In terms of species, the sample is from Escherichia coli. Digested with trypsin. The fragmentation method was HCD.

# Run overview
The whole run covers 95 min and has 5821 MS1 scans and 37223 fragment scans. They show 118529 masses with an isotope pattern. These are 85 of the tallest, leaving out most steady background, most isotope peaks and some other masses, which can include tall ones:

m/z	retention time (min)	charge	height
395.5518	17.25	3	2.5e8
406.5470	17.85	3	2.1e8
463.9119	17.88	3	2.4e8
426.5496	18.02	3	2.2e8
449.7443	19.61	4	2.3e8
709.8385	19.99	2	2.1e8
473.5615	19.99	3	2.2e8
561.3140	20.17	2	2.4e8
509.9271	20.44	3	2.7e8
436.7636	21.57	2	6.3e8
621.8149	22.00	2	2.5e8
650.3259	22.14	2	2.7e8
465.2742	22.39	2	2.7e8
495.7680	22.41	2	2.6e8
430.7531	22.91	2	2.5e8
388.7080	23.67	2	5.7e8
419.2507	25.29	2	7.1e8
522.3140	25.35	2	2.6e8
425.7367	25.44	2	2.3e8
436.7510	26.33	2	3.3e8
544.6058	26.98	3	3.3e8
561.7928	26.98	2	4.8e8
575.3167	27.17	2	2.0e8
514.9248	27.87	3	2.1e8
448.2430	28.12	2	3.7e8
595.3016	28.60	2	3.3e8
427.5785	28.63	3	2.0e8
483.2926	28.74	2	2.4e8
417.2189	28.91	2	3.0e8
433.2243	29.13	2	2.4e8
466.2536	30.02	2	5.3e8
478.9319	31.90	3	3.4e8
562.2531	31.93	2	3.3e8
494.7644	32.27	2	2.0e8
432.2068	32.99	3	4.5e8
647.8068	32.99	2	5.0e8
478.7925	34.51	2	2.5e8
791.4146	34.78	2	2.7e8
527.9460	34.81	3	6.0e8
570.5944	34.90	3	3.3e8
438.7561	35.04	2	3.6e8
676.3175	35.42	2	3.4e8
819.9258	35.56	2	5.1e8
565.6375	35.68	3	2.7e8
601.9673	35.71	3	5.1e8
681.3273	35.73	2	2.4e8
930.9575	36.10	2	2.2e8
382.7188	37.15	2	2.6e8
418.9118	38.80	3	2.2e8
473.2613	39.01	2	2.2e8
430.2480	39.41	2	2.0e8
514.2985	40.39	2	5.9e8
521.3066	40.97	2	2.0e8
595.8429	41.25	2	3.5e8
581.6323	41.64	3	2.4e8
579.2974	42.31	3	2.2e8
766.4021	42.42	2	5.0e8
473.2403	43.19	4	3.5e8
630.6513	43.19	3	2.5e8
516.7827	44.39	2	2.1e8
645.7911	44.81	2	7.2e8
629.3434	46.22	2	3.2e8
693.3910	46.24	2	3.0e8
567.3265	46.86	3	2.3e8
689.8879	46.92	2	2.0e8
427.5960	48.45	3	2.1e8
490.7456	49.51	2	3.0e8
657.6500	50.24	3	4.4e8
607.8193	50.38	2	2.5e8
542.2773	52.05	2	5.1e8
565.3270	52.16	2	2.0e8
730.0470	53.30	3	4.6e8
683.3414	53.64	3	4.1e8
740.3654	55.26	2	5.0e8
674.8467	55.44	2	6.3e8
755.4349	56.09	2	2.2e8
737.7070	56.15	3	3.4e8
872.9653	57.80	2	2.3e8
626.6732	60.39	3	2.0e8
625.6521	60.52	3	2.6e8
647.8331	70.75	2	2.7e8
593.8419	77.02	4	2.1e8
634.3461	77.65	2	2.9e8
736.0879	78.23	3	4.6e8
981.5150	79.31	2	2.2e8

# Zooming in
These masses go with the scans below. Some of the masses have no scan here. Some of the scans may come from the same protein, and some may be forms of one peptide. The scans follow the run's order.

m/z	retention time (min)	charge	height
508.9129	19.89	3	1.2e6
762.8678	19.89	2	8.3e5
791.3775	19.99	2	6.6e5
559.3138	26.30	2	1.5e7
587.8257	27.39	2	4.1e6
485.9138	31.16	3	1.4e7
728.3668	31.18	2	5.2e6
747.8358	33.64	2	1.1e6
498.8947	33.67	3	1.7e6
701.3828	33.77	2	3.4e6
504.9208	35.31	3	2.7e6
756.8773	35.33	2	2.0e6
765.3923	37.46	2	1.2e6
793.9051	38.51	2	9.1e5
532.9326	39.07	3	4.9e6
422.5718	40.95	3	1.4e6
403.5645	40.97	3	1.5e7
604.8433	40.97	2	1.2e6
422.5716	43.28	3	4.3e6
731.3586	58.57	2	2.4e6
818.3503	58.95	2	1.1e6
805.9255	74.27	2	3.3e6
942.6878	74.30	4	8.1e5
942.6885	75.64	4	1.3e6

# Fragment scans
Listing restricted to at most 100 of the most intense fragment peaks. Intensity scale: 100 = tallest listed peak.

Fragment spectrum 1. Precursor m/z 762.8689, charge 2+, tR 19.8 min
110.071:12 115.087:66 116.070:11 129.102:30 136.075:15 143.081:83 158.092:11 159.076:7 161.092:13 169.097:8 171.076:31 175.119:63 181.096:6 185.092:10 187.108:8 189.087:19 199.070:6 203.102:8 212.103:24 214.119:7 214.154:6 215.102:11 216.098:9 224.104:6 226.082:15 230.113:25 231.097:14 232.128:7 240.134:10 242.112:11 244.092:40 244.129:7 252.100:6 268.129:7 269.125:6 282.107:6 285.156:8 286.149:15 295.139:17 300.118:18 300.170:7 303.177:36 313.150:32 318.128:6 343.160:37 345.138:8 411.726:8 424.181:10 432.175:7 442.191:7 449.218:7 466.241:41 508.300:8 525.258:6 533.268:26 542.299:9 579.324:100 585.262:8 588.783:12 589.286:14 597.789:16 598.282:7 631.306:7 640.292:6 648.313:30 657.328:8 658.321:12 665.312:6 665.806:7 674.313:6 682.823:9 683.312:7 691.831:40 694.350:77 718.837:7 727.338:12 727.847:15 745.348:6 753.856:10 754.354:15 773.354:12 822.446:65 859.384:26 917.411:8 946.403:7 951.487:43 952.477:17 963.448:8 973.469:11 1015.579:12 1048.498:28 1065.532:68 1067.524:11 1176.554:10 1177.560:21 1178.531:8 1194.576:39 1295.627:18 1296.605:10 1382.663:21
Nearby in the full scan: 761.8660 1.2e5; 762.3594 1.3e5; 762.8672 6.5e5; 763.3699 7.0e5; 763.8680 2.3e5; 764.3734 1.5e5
Ion assignments:
115.087	a2
136.075	immonium Y
143.081	b2
158.092	y1-NH3
159.076	int(AS)
161.092	int(ST-CO)
171.076	int(ST-H2O)
175.119	y1
189.087	int(ST)
203.102	int(TE-CO)
212.103	b3-H2O
216.098	int(EN-CO)
226.082	int(EN-H2O)
230.113	b3
231.097	int(TE)
244.092	int(EN)
244.129	int(KD)
286.149	y2-NH3
300.118	int(STE-H2O)
303.177	y2
313.150	b4-H2O
318.128	int(STE)
345.138	int(TEN)
411.726	y6++
432.175	int(STEN)
442.191	b5-H2O
449.218	y3-NH3
466.241	y3
533.268	y8++
579.324	y4
588.783	y9-H2O++
589.286	y9-H2O++ isotope
597.789	y9++
648.313	y10++
682.823	y11-H2O++
683.312	y11-NH3++
691.831	y11++
694.350	y5
718.837	y12-NH3++
753.856	parent-H2O++
754.354	parent-NH3++
822.446	y6
946.403	b9
951.487	y7
1048.498	y8-NH3
1065.532	y8
1176.554	y9-H2O
1194.576	y9
1295.627	y10
1382.663	y11
Best candidate: AASTENEKDLYQR (99%)
From: Respiratory nitrate reductase 1 beta chain (narH, P11349)

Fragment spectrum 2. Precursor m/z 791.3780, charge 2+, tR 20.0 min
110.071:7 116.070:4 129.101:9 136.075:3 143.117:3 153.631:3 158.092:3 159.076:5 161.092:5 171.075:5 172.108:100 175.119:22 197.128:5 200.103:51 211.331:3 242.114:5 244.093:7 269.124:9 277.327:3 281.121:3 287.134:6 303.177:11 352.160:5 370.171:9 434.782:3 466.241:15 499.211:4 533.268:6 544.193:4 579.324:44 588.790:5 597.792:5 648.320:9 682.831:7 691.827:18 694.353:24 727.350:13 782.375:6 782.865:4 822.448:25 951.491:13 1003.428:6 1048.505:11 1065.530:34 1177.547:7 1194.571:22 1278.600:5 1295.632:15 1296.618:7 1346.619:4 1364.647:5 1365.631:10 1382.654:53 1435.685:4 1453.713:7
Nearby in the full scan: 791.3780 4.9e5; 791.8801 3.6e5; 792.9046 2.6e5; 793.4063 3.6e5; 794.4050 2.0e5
Relative to scan 1, this peptide measures about 57.02 Da heavier. Recurring here: scan 1's y8, y8++, y9, y9++, y10, y10++, y11 and y11++. Moved by the same mass: scan 1's b2 to 200.103, b3 to 287.134, b9 to 1003.428.
Ion assignments:
136.075	immonium Y
158.092	y1-NH3
159.076	int(AS)
172.108	a2
175.119	y1
200.103	b2
244.093	int(EN)
269.124	b3-H2O
287.134	b3
303.177	y2
370.171	b4-H2O
466.241	y3
499.211	b5-H2O
533.268	y8++
579.324	y4
588.790	y9-H2O++
597.792	y9++
648.320	y10++
682.831	y11-H2O++
691.827	y11++
694.353	y5
727.350	y12++
782.375	parent-H2O++
782.865	parent-NH3++
822.448	y6
951.491	y7
1003.428	b9
1048.505	y8-NH3
1065.530	y8
1177.547	y9-NH3
1194.571	y9
1278.600	y10-NH3
1295.632	y10
1364.647	y11-H2O
1365.631	y11-NH3
1382.654	y11
1435.685	y12-H2O
Best candidate: [Carbamidomethyl]-AASTENEKDLYQR (85%); else something else (15%)
From: Respiratory nitrate reductase 1 beta chain (narH, P11349)

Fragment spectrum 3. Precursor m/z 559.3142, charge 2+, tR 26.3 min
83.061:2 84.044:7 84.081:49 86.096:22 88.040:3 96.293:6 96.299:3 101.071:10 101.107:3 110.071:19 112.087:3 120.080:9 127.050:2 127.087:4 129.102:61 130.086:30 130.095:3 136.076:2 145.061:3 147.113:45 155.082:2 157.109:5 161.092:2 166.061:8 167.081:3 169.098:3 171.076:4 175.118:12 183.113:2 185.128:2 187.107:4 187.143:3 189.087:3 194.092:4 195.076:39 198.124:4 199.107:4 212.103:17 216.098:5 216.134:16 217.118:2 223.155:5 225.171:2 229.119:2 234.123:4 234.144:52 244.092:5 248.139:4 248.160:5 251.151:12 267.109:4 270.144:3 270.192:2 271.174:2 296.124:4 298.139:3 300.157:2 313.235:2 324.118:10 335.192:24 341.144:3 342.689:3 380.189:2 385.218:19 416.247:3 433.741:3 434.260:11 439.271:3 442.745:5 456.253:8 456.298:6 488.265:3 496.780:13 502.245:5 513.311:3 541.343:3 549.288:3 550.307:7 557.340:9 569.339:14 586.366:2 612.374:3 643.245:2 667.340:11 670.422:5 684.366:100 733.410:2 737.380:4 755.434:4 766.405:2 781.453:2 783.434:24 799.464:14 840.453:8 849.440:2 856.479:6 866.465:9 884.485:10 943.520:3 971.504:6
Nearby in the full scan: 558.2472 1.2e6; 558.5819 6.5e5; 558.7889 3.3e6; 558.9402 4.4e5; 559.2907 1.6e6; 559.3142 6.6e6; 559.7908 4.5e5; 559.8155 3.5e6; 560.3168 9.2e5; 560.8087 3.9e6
Ion assignments:
84.081	immonium K-NH3
86.096	immonium L/I
88.040	immonium D
101.107	immonium K
112.087	immonium R-NH3
129.102	y1-H2O
130.086	y1-NH3
147.113	y1
161.092	int(TS-CO)
171.076	int(TS-H2O)
185.128	int(AI)
189.087	int(TS)
216.134	y2-H2O
217.118	y2-NH3
229.119	int(ID)
234.144	y2
270.192	b2
300.157	int(IDA)
335.192	y3
342.689	b6++
385.218	b3
416.247	y4-H2O
433.741	b8-H2O++
434.260	y4
442.745	b8++
456.253	b4
541.343	a5
549.288	y5
550.307	parent-H2O++
569.339	b5
667.340	b6-NH3
684.366	b6
733.410	y7
766.405	b7-NH3
783.434	b7
866.465	b8-H2O
884.485	b8
Best candidate: RIDAIDVTSK (99%)
From: Respiratory nitrate reductase 1 beta chain (narH, P11349)

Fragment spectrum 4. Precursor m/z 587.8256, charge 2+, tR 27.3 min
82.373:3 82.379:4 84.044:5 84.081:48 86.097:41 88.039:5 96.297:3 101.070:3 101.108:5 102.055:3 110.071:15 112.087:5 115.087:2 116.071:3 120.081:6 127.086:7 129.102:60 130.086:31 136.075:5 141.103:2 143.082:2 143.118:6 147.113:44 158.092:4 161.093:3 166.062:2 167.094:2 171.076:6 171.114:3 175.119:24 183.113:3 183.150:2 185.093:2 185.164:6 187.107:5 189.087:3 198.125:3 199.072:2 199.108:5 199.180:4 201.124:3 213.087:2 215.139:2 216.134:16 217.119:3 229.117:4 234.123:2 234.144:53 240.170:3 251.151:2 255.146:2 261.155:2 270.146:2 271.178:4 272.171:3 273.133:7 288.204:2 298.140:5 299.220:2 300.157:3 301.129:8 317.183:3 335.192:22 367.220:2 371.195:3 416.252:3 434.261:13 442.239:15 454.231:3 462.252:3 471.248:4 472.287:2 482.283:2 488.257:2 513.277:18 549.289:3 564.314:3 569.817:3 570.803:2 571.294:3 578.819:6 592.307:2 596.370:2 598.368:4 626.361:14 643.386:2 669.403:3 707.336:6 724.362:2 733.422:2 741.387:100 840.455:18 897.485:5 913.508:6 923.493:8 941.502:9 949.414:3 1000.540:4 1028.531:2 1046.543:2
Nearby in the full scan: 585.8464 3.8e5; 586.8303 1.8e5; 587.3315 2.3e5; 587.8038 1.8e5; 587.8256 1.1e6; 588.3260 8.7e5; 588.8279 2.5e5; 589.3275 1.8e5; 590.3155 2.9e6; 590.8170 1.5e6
Ion assignments:
84.081	immonium K-NH3
86.097	immonium L/I
88.039	immonium D
101.108	immonium K
112.087	immonium R-NH3
129.102	y1-H2O
130.086	y1-NH3
147.113	y1
161.093	int(TS-CO)
171.076	int(TS-H2O)
183.113	int(VT-H2O)
189.087	int(TS)
201.124	int(VT)
216.134	y2-H2O
217.119	y2-NH3
229.117	int(ID)
234.144	y2
299.220	a2
300.157	int(IDA)
317.183	y3-H2O
335.192	y3
371.195	b6++
416.252	y4-H2O
434.261	y4
442.239	b3
462.252	b8-H2O++
513.277	b4
549.289	y5
578.819	parent-H2O++
598.368	a5
626.361	b5
724.362	b6-NH3
741.387	b6
840.455	b7
913.508	a8
923.493	b8-H2O
941.502	b8
1000.540	a9
1028.531	b9
Best candidate: [Carbamidomethyl]-RIDAIDVTSK (45%); else RID[Carbamidomethyl]AIDVTSK (10%); else something else (45%)
The peaks do not settle the modification site.
From: Respiratory nitrate reductase 1 beta chain (narH, P11349), if the peptide is right

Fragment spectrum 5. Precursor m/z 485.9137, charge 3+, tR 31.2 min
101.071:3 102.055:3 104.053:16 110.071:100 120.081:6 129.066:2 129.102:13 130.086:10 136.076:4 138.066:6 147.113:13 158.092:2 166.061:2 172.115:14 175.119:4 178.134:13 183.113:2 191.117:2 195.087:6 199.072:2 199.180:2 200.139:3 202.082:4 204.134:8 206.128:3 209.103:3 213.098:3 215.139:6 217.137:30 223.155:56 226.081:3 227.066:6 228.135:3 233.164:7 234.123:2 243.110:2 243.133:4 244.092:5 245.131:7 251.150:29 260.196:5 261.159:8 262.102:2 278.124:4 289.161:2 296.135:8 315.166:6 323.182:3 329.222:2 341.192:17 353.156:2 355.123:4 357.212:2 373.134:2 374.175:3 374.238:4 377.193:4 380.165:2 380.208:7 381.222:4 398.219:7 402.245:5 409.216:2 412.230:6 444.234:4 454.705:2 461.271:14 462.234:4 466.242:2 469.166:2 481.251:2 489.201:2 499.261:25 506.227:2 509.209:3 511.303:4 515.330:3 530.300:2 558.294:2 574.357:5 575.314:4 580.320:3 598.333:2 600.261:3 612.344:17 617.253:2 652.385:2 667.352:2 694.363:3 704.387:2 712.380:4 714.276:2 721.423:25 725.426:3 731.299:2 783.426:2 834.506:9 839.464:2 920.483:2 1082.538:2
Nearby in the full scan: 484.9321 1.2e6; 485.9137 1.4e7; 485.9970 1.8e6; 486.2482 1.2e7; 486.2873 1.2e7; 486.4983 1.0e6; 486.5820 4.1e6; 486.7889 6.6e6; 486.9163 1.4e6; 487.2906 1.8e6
Ion assignments:
101.071	immonium Q
102.055	immonium E
104.053	immonium M
110.071	immonium H
129.102	y1-H2O
130.086	y1-NH3
147.113	y1
204.134	y2
217.137	a2
245.131	b2
278.124	int(SAH-H2O)
296.135	int(SAH)
323.182	y3-H2O
341.192	y3
353.156	int(SAHG)
355.123	int(EDQ-H2O)
373.134	int(EDQ)
374.175	b3
409.216	int(ISAH)
412.230	y4
481.251	y5-H2O
489.201	b4
499.261	y5
612.344	y6
617.253	b5
714.276	b6-NH3
725.426	y7
731.299	b6
839.464	y8
Best candidate: MLEDQNLISAHGK (99%)
From: cAMP-activated global transcriptional regulator CRP (crp, P0ACK0)

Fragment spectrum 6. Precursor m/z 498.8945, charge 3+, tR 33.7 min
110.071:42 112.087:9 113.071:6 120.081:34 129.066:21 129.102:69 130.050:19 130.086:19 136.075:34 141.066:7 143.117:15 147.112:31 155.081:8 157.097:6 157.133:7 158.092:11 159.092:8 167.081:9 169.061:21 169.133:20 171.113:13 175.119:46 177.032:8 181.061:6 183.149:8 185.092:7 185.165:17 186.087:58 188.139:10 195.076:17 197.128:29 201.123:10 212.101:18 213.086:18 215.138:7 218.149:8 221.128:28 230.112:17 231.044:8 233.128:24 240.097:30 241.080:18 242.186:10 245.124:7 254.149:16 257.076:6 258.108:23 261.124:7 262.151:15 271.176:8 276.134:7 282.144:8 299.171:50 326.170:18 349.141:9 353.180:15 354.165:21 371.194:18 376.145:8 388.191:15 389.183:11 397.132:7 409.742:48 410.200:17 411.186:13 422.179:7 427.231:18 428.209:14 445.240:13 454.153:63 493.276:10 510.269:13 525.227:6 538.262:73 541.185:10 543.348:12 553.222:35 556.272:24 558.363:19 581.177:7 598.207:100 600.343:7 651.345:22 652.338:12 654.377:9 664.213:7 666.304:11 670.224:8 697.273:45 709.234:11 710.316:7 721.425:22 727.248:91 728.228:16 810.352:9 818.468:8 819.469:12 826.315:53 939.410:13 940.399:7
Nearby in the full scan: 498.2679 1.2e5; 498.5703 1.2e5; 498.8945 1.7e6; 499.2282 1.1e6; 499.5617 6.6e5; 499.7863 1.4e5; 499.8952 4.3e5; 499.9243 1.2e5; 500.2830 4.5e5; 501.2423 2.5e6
Ion assignments:
112.087	immonium R-NH3
158.092	y1-NH3
175.119	y1
230.112	a2
240.097	b2-H2O
241.080	b2-NH3
245.124	y2-NH3
258.108	b2
262.151	y2
299.171	int(IGQ)
353.180	b3-H2O
354.165	b3-NH3
371.194	b3
410.200	b4-H2O
411.186	b4-NH3
428.209	b4
525.227	y7-H2O++
538.262	b5-H2O
556.272	b5
651.345	b6-H2O
652.338	b6-NH3
670.224	y3
709.234	y4-H2O
727.248	y4
826.315	y5
939.410	y6
Best candidate: QEIGQIVGC[Glutathione]SR (90%)
From: cAMP-activated global transcriptional regulator CRP (crp, P0ACK0)

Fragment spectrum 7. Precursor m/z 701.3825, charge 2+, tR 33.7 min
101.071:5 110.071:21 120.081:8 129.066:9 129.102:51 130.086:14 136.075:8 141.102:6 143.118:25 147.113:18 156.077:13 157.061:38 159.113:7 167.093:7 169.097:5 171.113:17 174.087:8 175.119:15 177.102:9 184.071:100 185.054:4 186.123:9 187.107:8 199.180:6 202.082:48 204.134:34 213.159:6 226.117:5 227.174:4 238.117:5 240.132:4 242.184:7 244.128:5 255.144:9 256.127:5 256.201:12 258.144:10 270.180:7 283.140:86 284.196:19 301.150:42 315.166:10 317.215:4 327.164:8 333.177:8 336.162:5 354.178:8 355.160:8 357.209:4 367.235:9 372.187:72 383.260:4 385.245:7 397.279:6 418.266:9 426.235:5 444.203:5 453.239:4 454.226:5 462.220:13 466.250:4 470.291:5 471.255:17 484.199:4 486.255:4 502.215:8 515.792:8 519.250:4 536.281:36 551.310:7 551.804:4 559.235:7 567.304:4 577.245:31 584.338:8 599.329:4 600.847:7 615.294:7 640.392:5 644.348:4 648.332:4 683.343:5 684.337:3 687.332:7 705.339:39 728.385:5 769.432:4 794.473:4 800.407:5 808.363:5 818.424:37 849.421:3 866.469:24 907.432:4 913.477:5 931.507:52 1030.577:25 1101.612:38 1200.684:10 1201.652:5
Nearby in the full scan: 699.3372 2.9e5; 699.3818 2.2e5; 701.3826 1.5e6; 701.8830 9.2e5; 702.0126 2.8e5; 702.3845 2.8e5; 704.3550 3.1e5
Ion assignments:
129.102	y1-H2O
130.086	y1-NH3
143.118	int(VA-CO)
147.113	y1
171.113	int(VA)
174.087	a2
184.071	b2-H2O
186.123	y2-H2O
187.107	y2-NH3
199.180	int(LI-CO)
202.082	b2
204.134	y2
213.159	int(VL)
227.174	int(LI)
240.132	int(SVA-H2O)
242.184	int(IK)
244.128	int(KD)
258.144	int(SVA)
270.180	int(VAV)
283.140	b3-H2O
284.196	int(AVL)
301.150	b3
315.166	y3-H2O
333.177	y3
354.178	b4-H2O
372.187	b4
397.279	int(AVLI)
444.203	y4-H2O
462.220	y4
471.255	b5
486.255	int(IKDE)
502.215	int(KDEE)
515.792	y9++
551.310	y10++
559.235	y5-H2O
577.245	y5
584.338	b6
600.847	y11++
687.332	y6-H2O
705.339	y6
800.407	y7-H2O
818.424	y7
931.507	y8
1030.577	y9
1101.612	y10
1200.684	y11
Best candidate: [Carbamidomethyl]-GSVAVLIKDEEGK (65%); else something else (35%)
From: cAMP-activated global transcriptional regulator CRP (crp, P0ACK0), if the peptide is right

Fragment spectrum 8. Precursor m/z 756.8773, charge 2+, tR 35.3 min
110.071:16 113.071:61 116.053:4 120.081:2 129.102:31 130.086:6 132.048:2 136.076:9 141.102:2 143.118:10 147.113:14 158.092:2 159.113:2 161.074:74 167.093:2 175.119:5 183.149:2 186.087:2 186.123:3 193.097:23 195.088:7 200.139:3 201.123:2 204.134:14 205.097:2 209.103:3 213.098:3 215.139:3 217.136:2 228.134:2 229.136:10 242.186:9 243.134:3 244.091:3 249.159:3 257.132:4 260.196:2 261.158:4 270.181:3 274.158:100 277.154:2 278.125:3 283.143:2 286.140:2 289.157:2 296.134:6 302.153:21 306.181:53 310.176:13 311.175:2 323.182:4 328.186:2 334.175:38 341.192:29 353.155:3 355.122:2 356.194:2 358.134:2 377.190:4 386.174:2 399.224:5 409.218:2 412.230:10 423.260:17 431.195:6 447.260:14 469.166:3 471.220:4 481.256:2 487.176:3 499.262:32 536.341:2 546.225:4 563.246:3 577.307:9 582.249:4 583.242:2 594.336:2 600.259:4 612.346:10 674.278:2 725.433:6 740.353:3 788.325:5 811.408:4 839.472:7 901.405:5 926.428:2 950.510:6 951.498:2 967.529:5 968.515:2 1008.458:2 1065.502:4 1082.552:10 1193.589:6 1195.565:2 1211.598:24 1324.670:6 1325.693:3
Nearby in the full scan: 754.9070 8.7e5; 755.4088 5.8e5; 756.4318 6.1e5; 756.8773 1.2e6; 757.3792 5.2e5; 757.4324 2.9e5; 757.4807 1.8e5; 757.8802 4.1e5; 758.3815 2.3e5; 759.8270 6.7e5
Against scan 5, the neutral mass is about 57.02 Da heavier. Shared peaks include scan 5's y1, y2, y3, y4, y5, y6, y7 and y8. Shifted by that mass: scan 5's b2 to 302.153, b3 to 431.195, b4 to 546.225, b5 to 674.278, b6 to 788.325.
Ion assignments:
110.071	immonium H
129.102	y1-H2O
130.086	y1-NH3
147.113	y1
161.074	a1
167.093	int(HG-CO)
186.123	y2-H2O
195.088	int(HG)
200.139	int(NL-CO)
201.123	int(IS)
204.134	y2
209.103	int(AH)
215.139	int(LE-CO)
228.134	int(NL)
243.134	int(LE)
244.091	int(DQ)
274.158	a2
278.125	int(SAH-H2O)
296.134	int(SAH)
302.153	b2
323.182	y3-H2O
341.192	y3
353.155	int(SAHG)
356.194	int(QNL)
358.134	int(DQN)
409.218	int(ISAH)
412.230	y4
431.195	b3
471.220	int(DQNL)
481.256	y5-H2O
487.176	int(EDQN)
499.262	y5
546.225	b4
594.336	y6-H2O
612.346	y6
674.278	b5
725.433	y7
788.325	b6
839.472	y8
901.405	b7
950.510	y9-NH3
967.529	y9
1082.552	y10
1193.589	y11-H2O
1211.598	y11
1324.670	y12
Best candidate: [Carbamidomethyl]-MLEDQNLISAHGK (90%)
From: cAMP-activated global transcriptional regulator CRP (crp, P0ACK0)

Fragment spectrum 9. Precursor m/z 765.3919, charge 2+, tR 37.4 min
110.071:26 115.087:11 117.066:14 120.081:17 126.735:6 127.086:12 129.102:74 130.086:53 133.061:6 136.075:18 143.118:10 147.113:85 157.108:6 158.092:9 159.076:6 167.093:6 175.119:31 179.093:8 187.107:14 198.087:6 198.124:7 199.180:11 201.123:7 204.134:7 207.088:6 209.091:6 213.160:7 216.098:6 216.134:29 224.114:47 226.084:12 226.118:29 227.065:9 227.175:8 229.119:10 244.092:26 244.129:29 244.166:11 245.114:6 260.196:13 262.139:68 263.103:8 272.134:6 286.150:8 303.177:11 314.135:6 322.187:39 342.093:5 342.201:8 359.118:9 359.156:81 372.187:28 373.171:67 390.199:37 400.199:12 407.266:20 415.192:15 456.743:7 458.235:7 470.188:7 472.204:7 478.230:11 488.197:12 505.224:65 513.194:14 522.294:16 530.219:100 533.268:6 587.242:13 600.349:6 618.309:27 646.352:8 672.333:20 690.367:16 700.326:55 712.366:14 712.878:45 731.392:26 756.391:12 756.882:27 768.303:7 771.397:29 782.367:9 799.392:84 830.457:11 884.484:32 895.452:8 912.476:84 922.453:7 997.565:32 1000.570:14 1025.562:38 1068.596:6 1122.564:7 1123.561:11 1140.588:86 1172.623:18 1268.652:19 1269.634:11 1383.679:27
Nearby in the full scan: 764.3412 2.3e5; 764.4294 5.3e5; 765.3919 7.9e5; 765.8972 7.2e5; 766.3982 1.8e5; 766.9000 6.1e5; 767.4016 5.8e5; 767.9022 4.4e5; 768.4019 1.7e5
Ion assignments:
129.102	y1-H2O
130.086	y1-NH3
147.113	y1
199.180	int(LI-CO)
201.123	int(ID-CO)
213.160	int(IV)
216.098	int(DQ-CO)
227.175	int(LI)
229.119	int(ID)
244.092	int(DQ)
244.129	y2-H2O
245.114	y2-NH3
262.139	y2
286.150	b2
342.201	int(LID)
359.118	int(DQD)
372.187	y3-H2O
373.171	y3-NH3
390.199	y3
400.199	b7++
415.192	b3
456.743	b8++
472.204	int(IDQD)
488.197	y4-NH3
505.224	y4
513.194	b4-NH3
530.219	b4
587.242	b5
618.309	y5
672.333	a6
700.326	b6
731.392	y6
756.391	parent-H2O++
756.882	parent-NH3++
771.397	a7
782.367	b7-NH3
799.392	b7
830.457	y7
884.484	a8
895.452	b8-NH3
912.476	b8
997.565	a9
1000.570	y9
1025.562	b9
1123.561	b10-NH3
1140.588	b10
1268.652	b11
1383.679	b12
Best candidate: REEDGIVLIDQDK (99%)
From: Respiratory nitrate reductase 1 beta chain (narH, P11349) (or a close relative)

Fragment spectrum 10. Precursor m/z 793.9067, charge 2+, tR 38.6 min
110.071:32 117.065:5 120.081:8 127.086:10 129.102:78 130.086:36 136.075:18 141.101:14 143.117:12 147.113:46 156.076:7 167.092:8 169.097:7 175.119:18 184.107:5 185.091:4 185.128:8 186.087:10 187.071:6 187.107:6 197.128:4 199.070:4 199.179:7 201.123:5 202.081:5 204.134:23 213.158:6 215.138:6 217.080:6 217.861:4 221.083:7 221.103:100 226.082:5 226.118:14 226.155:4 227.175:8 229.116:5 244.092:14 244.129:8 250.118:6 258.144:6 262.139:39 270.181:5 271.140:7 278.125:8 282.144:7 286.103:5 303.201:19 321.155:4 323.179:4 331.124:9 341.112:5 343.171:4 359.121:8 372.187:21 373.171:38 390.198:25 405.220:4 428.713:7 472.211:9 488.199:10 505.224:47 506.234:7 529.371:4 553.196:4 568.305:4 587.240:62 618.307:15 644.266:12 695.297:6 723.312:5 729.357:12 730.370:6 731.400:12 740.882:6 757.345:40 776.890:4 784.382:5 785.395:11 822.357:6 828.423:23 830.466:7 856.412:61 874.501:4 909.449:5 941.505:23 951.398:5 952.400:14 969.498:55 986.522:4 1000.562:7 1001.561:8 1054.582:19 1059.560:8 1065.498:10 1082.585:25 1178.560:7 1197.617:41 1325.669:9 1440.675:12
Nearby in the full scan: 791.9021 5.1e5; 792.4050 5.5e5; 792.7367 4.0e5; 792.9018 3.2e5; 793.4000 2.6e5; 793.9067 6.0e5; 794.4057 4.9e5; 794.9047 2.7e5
Relative to scan 9, this peptide measures about 57.03 Da heavier. Shared peaks include that scan's y1, y2, y3, y4, y5, y6, y7 and y9. Moved by the same mass: that scan's b2 to 343.171, b3 to 472.211, b4 to 587.240, b5 to 644.266, b6 to 757.345.
Ion assignments:
129.102	y1-H2O
130.086	y1-NH3
147.113	y1
199.179	int(LI-CO)
201.123	int(ID-CO)
213.158	int(IV)
227.175	int(LI)
229.116	int(ID)
244.092	int(DQ)
244.129	y2-H2O
262.139	y2
270.181	int(GIV)
343.171	b2
359.121	int(DQD)
372.187	y3-H2O
373.171	y3-NH3
390.198	y3
428.713	b7++
472.211	b3
488.199	y4-NH3
505.224	y4
587.240	b4
618.307	y5
644.266	b5
731.400	y6
757.345	b6
785.395	parent-NH3++
828.423	a7
830.466	y7
856.412	b7
941.505	a8
969.498	b8
1000.562	y9
1001.561	y9 isotope
1054.582	a9
1082.585	b9
1197.617	b10
1325.669	b11
1440.675	b12
Best candidate: [Carbamidomethyl]-REEDGIVLIDQDK (65%); else RE[Carbamidomethyl]EDGIVLIDQDK (5%); else something else (30%)
The peaks do not settle the modification site.
From: Respiratory nitrate reductase 1 beta chain (narH, P11349) (or a close relative), if the peptide is right

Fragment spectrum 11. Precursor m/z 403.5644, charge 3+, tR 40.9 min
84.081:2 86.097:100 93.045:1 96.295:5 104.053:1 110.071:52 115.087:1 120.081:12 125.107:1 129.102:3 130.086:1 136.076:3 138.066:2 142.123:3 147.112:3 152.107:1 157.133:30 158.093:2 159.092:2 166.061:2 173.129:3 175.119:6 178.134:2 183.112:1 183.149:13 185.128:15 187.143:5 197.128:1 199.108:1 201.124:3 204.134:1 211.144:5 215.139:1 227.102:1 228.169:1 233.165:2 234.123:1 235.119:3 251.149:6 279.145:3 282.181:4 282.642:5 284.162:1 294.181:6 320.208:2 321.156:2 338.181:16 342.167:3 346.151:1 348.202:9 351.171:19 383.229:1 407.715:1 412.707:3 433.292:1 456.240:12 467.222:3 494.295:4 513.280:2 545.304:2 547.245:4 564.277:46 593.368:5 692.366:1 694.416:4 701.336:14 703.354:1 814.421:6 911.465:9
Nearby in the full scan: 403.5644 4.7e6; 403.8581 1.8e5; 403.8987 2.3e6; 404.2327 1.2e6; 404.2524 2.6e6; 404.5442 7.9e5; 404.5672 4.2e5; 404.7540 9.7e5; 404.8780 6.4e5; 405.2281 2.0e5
Ion assignments:
86.097	immonium L/I
110.071	immonium H
136.076	immonium Y
157.133	a2
158.093	y1-NH3
175.119	y1
183.149	int(LP-CO)
185.128	b2
199.108	int(PE-CO)
211.144	int(LP)
227.102	int(PE)
235.119	int(HP)
251.149	int(LH)
282.181	int(ALP)
282.642	y4++
321.156	y2-NH3
338.181	y2
342.167	y5-H2O++
348.202	int(PLH)
351.171	y5++
407.715	y6++
456.240	y7++
467.222	y3
547.245	y4-NH3
564.277	y4
701.336	y5
814.421	y6
911.465	y7
Best candidate: LALPLHPEYR (99%)
From: Respiratory nitrate reductase 1 beta chain (narH, P11349) (or a close relative)

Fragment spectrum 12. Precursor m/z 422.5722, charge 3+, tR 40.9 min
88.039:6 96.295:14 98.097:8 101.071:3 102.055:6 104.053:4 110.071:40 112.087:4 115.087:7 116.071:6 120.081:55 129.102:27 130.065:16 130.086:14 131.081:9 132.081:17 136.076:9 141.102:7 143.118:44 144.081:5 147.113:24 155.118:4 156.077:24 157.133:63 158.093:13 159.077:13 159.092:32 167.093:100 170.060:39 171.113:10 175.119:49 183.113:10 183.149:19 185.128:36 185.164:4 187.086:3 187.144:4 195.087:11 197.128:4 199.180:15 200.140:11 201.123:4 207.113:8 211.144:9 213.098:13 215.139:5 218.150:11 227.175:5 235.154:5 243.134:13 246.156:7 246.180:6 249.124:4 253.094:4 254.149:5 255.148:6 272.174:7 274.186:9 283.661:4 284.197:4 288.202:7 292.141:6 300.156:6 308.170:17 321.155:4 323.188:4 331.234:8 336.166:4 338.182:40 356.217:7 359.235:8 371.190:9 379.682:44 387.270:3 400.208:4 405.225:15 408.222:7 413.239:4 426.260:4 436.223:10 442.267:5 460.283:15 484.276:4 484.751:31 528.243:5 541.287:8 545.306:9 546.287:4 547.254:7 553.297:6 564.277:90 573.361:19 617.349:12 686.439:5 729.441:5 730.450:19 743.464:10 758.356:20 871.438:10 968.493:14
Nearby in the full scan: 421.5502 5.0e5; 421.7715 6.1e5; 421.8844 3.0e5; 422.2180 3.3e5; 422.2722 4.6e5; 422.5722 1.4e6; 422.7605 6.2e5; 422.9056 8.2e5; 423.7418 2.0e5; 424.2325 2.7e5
Against scan 11, this peptide measures about 57.02 Da heavier. Shared peaks include scan 11's b2, y1, y2 and y4. Shifted by that mass, divided by the ion's charge: scan 11's y5 to 758.356, y5++ to 379.682, y6 to 871.438, y6++ to 436.223, y7 to 968.493.
Ion assignments:
102.055	immonium E
110.071	immonium H
112.087	immonium R-NH3
136.076	immonium Y
157.133	a2
158.093	y1-NH3
175.119	y1
185.128	b2
321.155	y2-NH3
338.182	y2
379.682	y5++
405.225	int(PLH[Carbamidomethyl])
436.223	y6++
484.751	y7++
541.287	y8++
547.254	y4-NH3
564.277	y4
758.356	y5
871.438	y6
968.493	y7
Best candidate: LALPLH[Carbamidomethyl]PEYR (90%)
From: Respiratory nitrate reductase 1 beta chain (narH, P11349) (or a close relative)

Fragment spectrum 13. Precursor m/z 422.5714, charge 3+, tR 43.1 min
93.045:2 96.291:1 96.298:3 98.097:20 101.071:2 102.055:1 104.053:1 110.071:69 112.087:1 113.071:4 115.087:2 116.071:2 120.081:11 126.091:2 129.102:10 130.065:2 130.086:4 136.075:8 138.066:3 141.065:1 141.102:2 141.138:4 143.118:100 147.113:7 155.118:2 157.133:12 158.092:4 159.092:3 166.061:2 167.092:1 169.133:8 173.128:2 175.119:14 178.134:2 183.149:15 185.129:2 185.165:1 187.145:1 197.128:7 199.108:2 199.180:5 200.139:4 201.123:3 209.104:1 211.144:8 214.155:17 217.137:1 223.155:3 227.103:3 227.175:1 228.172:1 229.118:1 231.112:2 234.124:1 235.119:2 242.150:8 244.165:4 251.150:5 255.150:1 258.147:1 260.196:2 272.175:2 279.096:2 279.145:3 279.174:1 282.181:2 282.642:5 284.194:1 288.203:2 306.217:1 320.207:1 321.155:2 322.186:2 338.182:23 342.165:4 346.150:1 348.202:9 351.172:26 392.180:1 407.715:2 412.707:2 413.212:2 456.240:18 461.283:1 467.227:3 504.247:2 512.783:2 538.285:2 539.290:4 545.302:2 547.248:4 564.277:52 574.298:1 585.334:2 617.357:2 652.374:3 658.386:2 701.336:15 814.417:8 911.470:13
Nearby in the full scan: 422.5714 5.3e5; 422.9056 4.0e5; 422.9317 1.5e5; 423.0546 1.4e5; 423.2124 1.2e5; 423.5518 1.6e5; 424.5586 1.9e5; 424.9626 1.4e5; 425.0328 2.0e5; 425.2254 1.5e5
The same precursor as scan 12, but 2 min later. A modification may sit on another residue here, which would move the fragments between the two sites. Shared peaks include scan 12's y1, y2 and y4.
Ion assignments:
102.055	immonium E
110.071	immonium H
112.087	immonium R-NH3
136.075	immonium Y
143.118	a1
157.133	int(AL-CO)
158.092	y1-NH3
175.119	y1
183.149	int(LP-CO)
185.129	int(AL)
199.108	int(PE-CO)
211.144	int(LP)
214.155	a2
223.155	int(LH-CO)
227.103	int(PE)
235.119	int(HP)
242.150	b2
251.150	int(LH)
282.181	int(ALP)
282.642	y4++
321.155	y2-NH3
338.182	y2
342.165	y5-H2O++
348.202	int(PLH)
351.172	y5++
407.715	y6++
456.240	y7++
467.227	y3
512.783	y8++
539.290	y9-H2O++
547.248	y4-NH3
564.277	y4
574.298	int(PLHPE)
701.336	y5
814.417	y6
911.470	y7
Best candidate: [Carbamidomethyl]-LALPLHPEYR (70%); else something else (30%)
From: Respiratory nitrate reductase 1 beta chain (narH, P11349) (or a close relative), if the peptide is right

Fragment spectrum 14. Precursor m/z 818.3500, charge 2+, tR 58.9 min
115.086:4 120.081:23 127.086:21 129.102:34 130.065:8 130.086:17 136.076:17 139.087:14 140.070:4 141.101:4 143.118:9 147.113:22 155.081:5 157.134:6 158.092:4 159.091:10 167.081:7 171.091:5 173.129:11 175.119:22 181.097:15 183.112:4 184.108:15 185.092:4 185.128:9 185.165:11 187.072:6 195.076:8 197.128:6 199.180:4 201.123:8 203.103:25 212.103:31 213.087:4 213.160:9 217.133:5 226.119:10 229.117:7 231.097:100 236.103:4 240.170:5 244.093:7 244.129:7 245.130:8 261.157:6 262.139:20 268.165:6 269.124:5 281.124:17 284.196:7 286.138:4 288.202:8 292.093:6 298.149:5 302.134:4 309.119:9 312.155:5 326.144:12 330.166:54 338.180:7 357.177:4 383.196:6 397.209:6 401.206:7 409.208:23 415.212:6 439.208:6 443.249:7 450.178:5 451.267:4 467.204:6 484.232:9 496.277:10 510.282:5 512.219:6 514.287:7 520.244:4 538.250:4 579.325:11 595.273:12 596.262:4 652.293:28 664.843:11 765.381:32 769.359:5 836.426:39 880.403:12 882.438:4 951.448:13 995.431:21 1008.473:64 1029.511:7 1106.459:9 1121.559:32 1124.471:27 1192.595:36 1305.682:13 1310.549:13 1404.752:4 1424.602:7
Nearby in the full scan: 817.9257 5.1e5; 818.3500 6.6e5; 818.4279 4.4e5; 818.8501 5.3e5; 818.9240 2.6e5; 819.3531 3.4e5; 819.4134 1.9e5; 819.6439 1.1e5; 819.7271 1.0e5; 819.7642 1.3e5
Ion assignments:
120.081	immonium F
129.102	y1-H2O
130.086	y1-NH3
147.113	y1
159.091	immonium W
184.108	a2
212.103	b2
244.093	int(GGE)
244.129	y2-H2O
262.139	y2
286.138	int(DLG)
298.149	a3
309.119	b3-NH3
326.144	b3
357.177	int(LGGE)
383.196	y7++
409.208	y3
484.232	a4
512.219	b4
520.244	y4-H2O
538.250	y4
595.273	y5
652.293	y6
765.381	y7
880.403	y8
995.431	y9
1106.459	y10-H2O
1124.471	y10
1310.549	y11
1424.602	y12
Best candidate: [Carbamidomethyl]-GPNWEDDLGGEFDK (70%); else something else (30%)
From: Respiratory nitrate reductase 1 beta chain (narH, P11349), if the peptide is right

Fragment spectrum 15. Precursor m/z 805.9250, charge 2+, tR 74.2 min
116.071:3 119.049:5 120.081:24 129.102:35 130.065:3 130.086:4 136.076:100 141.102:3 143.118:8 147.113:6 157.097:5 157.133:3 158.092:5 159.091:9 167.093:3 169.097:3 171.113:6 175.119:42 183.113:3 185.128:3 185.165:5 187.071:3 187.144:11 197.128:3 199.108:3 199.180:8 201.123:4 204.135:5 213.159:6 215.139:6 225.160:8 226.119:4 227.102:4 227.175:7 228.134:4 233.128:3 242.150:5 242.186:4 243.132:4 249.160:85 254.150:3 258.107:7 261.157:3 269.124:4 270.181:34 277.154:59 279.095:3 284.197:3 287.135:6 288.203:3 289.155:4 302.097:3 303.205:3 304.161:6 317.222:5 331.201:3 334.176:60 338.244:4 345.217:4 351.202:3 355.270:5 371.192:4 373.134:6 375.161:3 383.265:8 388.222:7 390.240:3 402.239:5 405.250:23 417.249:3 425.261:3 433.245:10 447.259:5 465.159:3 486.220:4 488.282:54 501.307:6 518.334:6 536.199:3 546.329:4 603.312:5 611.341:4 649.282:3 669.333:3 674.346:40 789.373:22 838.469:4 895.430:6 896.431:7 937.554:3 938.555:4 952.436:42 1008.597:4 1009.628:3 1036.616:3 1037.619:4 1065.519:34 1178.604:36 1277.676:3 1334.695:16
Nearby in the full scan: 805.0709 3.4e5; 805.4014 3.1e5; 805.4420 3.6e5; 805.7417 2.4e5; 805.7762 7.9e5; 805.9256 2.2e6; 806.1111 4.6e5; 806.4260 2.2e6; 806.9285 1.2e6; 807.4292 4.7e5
Ion assignments:
129.102	int(GV-CO)
136.076	immonium Y
143.118	int(LG-CO)
157.097	int(GV)
157.133	int(AI-CO)
158.092	y1-NH3
171.113	int(LG)
175.119	y1
185.128	int(AI)
185.165	int(VL-CO)
187.071	int(DA)
199.180	int(LL-CO)
213.159	int(VL)
215.139	int(IE-CO)
227.175	int(LL)
243.132	int(IE)
249.160	a2
258.107	int(ADA)
270.181	int(LGV)
277.154	b2
279.095	int(YD)
287.135	y2-NH3
302.097	int(DAD)
304.161	y2
334.176	b3
371.192	int(ADAI)
373.134	int(DADA)
383.265	int(LGVL)
390.240	int(LLY)
405.250	a4
417.249	y3
433.245	b4
465.159	int(YDAD)
488.282	y4
518.334	a5
546.329	b5
603.312	y5
674.346	y6
789.373	y7
952.436	y8
1065.519	y9
1178.604	y10
1277.676	y11
1334.695	y12
Best candidate: YLGVLLYDADAIER (99%)
From: Respiratory nitrate reductase 1 beta chain (narH, P11349)

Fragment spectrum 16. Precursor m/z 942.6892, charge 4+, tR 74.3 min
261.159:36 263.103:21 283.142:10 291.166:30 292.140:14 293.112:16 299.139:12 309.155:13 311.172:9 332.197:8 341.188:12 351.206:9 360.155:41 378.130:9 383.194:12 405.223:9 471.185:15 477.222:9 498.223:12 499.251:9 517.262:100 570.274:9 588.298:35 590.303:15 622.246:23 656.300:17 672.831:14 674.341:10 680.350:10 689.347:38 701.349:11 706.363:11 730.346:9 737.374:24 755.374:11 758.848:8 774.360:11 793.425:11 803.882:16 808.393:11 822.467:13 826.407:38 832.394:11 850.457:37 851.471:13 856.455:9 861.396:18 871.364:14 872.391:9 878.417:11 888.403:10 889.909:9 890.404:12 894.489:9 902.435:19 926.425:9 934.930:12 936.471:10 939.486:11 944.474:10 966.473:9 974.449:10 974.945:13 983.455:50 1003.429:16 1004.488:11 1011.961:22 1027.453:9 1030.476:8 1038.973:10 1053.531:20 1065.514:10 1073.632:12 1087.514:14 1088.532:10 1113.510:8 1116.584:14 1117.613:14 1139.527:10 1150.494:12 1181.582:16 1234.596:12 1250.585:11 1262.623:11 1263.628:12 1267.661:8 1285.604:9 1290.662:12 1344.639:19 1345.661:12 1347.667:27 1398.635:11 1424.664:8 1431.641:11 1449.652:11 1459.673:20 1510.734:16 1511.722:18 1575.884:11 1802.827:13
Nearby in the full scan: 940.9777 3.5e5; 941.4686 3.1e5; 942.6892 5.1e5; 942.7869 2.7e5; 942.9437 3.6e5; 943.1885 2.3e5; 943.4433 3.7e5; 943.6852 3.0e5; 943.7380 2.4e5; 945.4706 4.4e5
Ion assignments:
261.159	b2
263.103	int(FD)
283.142	int(ANP)
291.166	y3
292.140	int(PH[Carbamidomethyl])
293.112	int(YE)
332.197	b3
360.155	int(PFD)
378.130	int(DFD)
383.194	int(PGID)
405.223	int(PH[Carbamidomethyl]L)
477.222	int(ANPH[Carbamidomethyl])
498.223	int(PGIDD)
499.251	y5-H2O
517.262	y5
588.298	y6
672.831	y12++
674.341	b12++
689.347	y7
730.346	y13++
737.374	b6
803.882	y14++
808.393	y8-H2O
822.467	a7
826.407	y8
850.457	b7
861.396	y15++
926.425	y16-NH3++
934.930	y16++
939.486	y9
974.449	y17-H2O++
974.945	y17-NH3++
983.455	y17++
1038.973	y18-H2O++
1053.531	y10
1117.613	b10
1181.582	y11
1344.639	y12
1347.667	b12
1459.673	y13
1510.734	b13
1802.827	b15
Best candidate: IFANPH[Carbamidomethyl]LPGIDDYYEPFDFDYQNLHTAPEGSK (70%); else something else (30%)
From: Respiratory nitrate reductase 1 beta chain (narH, P11349), if the peptide is right

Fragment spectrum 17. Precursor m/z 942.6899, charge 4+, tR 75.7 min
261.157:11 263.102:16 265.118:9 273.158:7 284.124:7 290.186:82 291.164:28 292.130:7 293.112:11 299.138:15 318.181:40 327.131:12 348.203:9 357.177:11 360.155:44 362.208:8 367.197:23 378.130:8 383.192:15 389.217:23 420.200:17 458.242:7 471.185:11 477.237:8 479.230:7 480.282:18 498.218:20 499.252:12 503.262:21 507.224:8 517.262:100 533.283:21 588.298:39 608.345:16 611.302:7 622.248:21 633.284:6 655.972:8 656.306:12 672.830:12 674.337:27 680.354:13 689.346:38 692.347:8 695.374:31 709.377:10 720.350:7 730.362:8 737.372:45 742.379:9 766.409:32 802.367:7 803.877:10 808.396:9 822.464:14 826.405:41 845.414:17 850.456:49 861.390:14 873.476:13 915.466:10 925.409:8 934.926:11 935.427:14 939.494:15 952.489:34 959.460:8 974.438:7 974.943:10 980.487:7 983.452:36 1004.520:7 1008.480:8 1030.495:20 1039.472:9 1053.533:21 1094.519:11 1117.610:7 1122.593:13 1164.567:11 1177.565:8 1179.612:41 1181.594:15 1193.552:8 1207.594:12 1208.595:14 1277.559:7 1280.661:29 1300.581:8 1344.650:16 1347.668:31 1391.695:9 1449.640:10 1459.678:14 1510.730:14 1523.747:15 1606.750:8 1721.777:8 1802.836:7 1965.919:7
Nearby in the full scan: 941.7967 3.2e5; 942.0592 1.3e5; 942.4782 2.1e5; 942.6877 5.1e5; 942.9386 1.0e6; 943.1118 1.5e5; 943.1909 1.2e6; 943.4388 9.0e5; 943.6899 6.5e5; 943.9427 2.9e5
Ion assignments:
263.102	int(FD)
265.118	int(YE-CO)
273.158	y3-H2O
284.124	int(PEG)
290.186	a2
291.164	y3
292.130	int(YQ)
293.112	int(YE)
299.138	int(YY-CO)
318.181	b2
327.131	int(YY)
348.203	int(PHL)
360.155	int(PFD)
378.130	int(DFD)
383.192	int(PGID)
389.217	b3
420.200	int(ANPH)
498.218	int(PGIDD)
499.252	y5-H2O
503.262	b4
507.224	int(PFDF)
517.262	y5
588.298	y6
622.248	int(PFDFD)
655.972	y17+++
656.306	y17+++ isotope
672.830	y12++
674.337	b12++
689.346	y7
709.377	a6
720.350	b6-NH3
737.372	b6
803.877	y14++
808.396	y8-H2O
822.464	a7
826.405	y8
850.456	b7
861.390	y15++
934.926	y16++
935.427	y16++ isotope
939.494	y9
974.438	y17-H2O++
974.943	y17-NH3++
983.452	y17++
1053.533	y10
1117.610	b10
1164.567	y11-NH3
1181.594	y11
1344.650	y12
1347.668	b12
1459.678	y13
1510.730	b13
1606.750	y14
1721.777	y15
1802.836	b15
Best candidate: [Carbamidomethyl]-IFANPHLPGIDDYYEPFDFDYQNLHTAPEGSK (70%); else something else (30%)
From: Respiratory nitrate reductase 1 beta chain (narH, P11349), if the peptide is right

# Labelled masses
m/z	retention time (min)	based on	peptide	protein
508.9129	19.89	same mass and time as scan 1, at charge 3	AASTENEKDLYQR	narH
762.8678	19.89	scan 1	AASTENEKDLYQR	narH
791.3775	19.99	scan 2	[Carbamidomethyl]-AASTENEKDLYQR	narH
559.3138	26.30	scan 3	RIDAIDVTSK	narH
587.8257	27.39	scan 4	[Carbamidomethyl]-RIDAIDVTSK (only a guess)	narH, if the peptide is right
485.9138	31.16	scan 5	MLEDQNLISAHGK	crp
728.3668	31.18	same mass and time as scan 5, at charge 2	MLEDQNLISAHGK	crp
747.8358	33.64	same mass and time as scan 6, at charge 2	QEIGQIVGC[Glutathione]SR	crp
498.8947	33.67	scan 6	QEIGQIVGC[Glutathione]SR	crp
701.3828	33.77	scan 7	[Carbamidomethyl]-GSVAVLIKDEEGK (uncertain)	crp, if the peptide is right
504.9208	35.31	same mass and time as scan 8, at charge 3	[Carbamidomethyl]-MLEDQNLISAHGK	crp
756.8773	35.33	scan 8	[Carbamidomethyl]-MLEDQNLISAHGK	crp
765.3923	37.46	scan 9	REEDGIVLIDQDK	narH (or a close relative)
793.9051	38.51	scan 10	[Carbamidomethyl]-REEDGIVLIDQDK (uncertain)	narH (or a close relative), if the peptide is right
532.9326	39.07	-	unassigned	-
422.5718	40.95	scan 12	LALPLH[Carbamidomethyl]PEYR	narH (or a close relative)
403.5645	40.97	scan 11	LALPLHPEYR	narH (or a close relative)
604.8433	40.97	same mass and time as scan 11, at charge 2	LALPLHPEYR	narH (or a close relative)
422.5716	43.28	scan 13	[Carbamidomethyl]-LALPLHPEYR (uncertain)	narH (or a close relative), if the peptide is right
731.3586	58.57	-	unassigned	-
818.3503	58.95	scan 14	[Carbamidomethyl]-GPNWEDDLGGEFDK (uncertain)	narH, if the peptide is right
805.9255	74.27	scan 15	YLGVLLYDADAIER	narH
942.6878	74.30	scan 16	IFANPH[Carbamidomethyl]LPGIDDYYEPFDFDYQNLHTAPEGSK (uncertain)	narH, if the peptide is right
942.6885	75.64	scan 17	[Carbamidomethyl]-IFANPHLPGIDDYYEPFDFDYQNLHTAPEGSK (uncertain)	narH, if the peptide is right

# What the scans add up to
- Scans 1, 2, 3, 9, 11, 12 and 15: 5 peptides of Respiratory nitrate reductase 1 beta chain (narH, P11349). These scans cover residues 204-216, 269-295, 339-348 and 498-507 of its 512 residues. 2 of the peptides could also come from a close relative. Scans 4, 10, 13, 14, 16 and 17 may belong here too.
- Scans 5, 6 and 8: 2 peptides of cAMP-activated global transcriptional regulator CRP (crp, P0ACK0). These scans cover residues 171-181 and 190-202 of its 210 residues. Scan 7 may belong here too.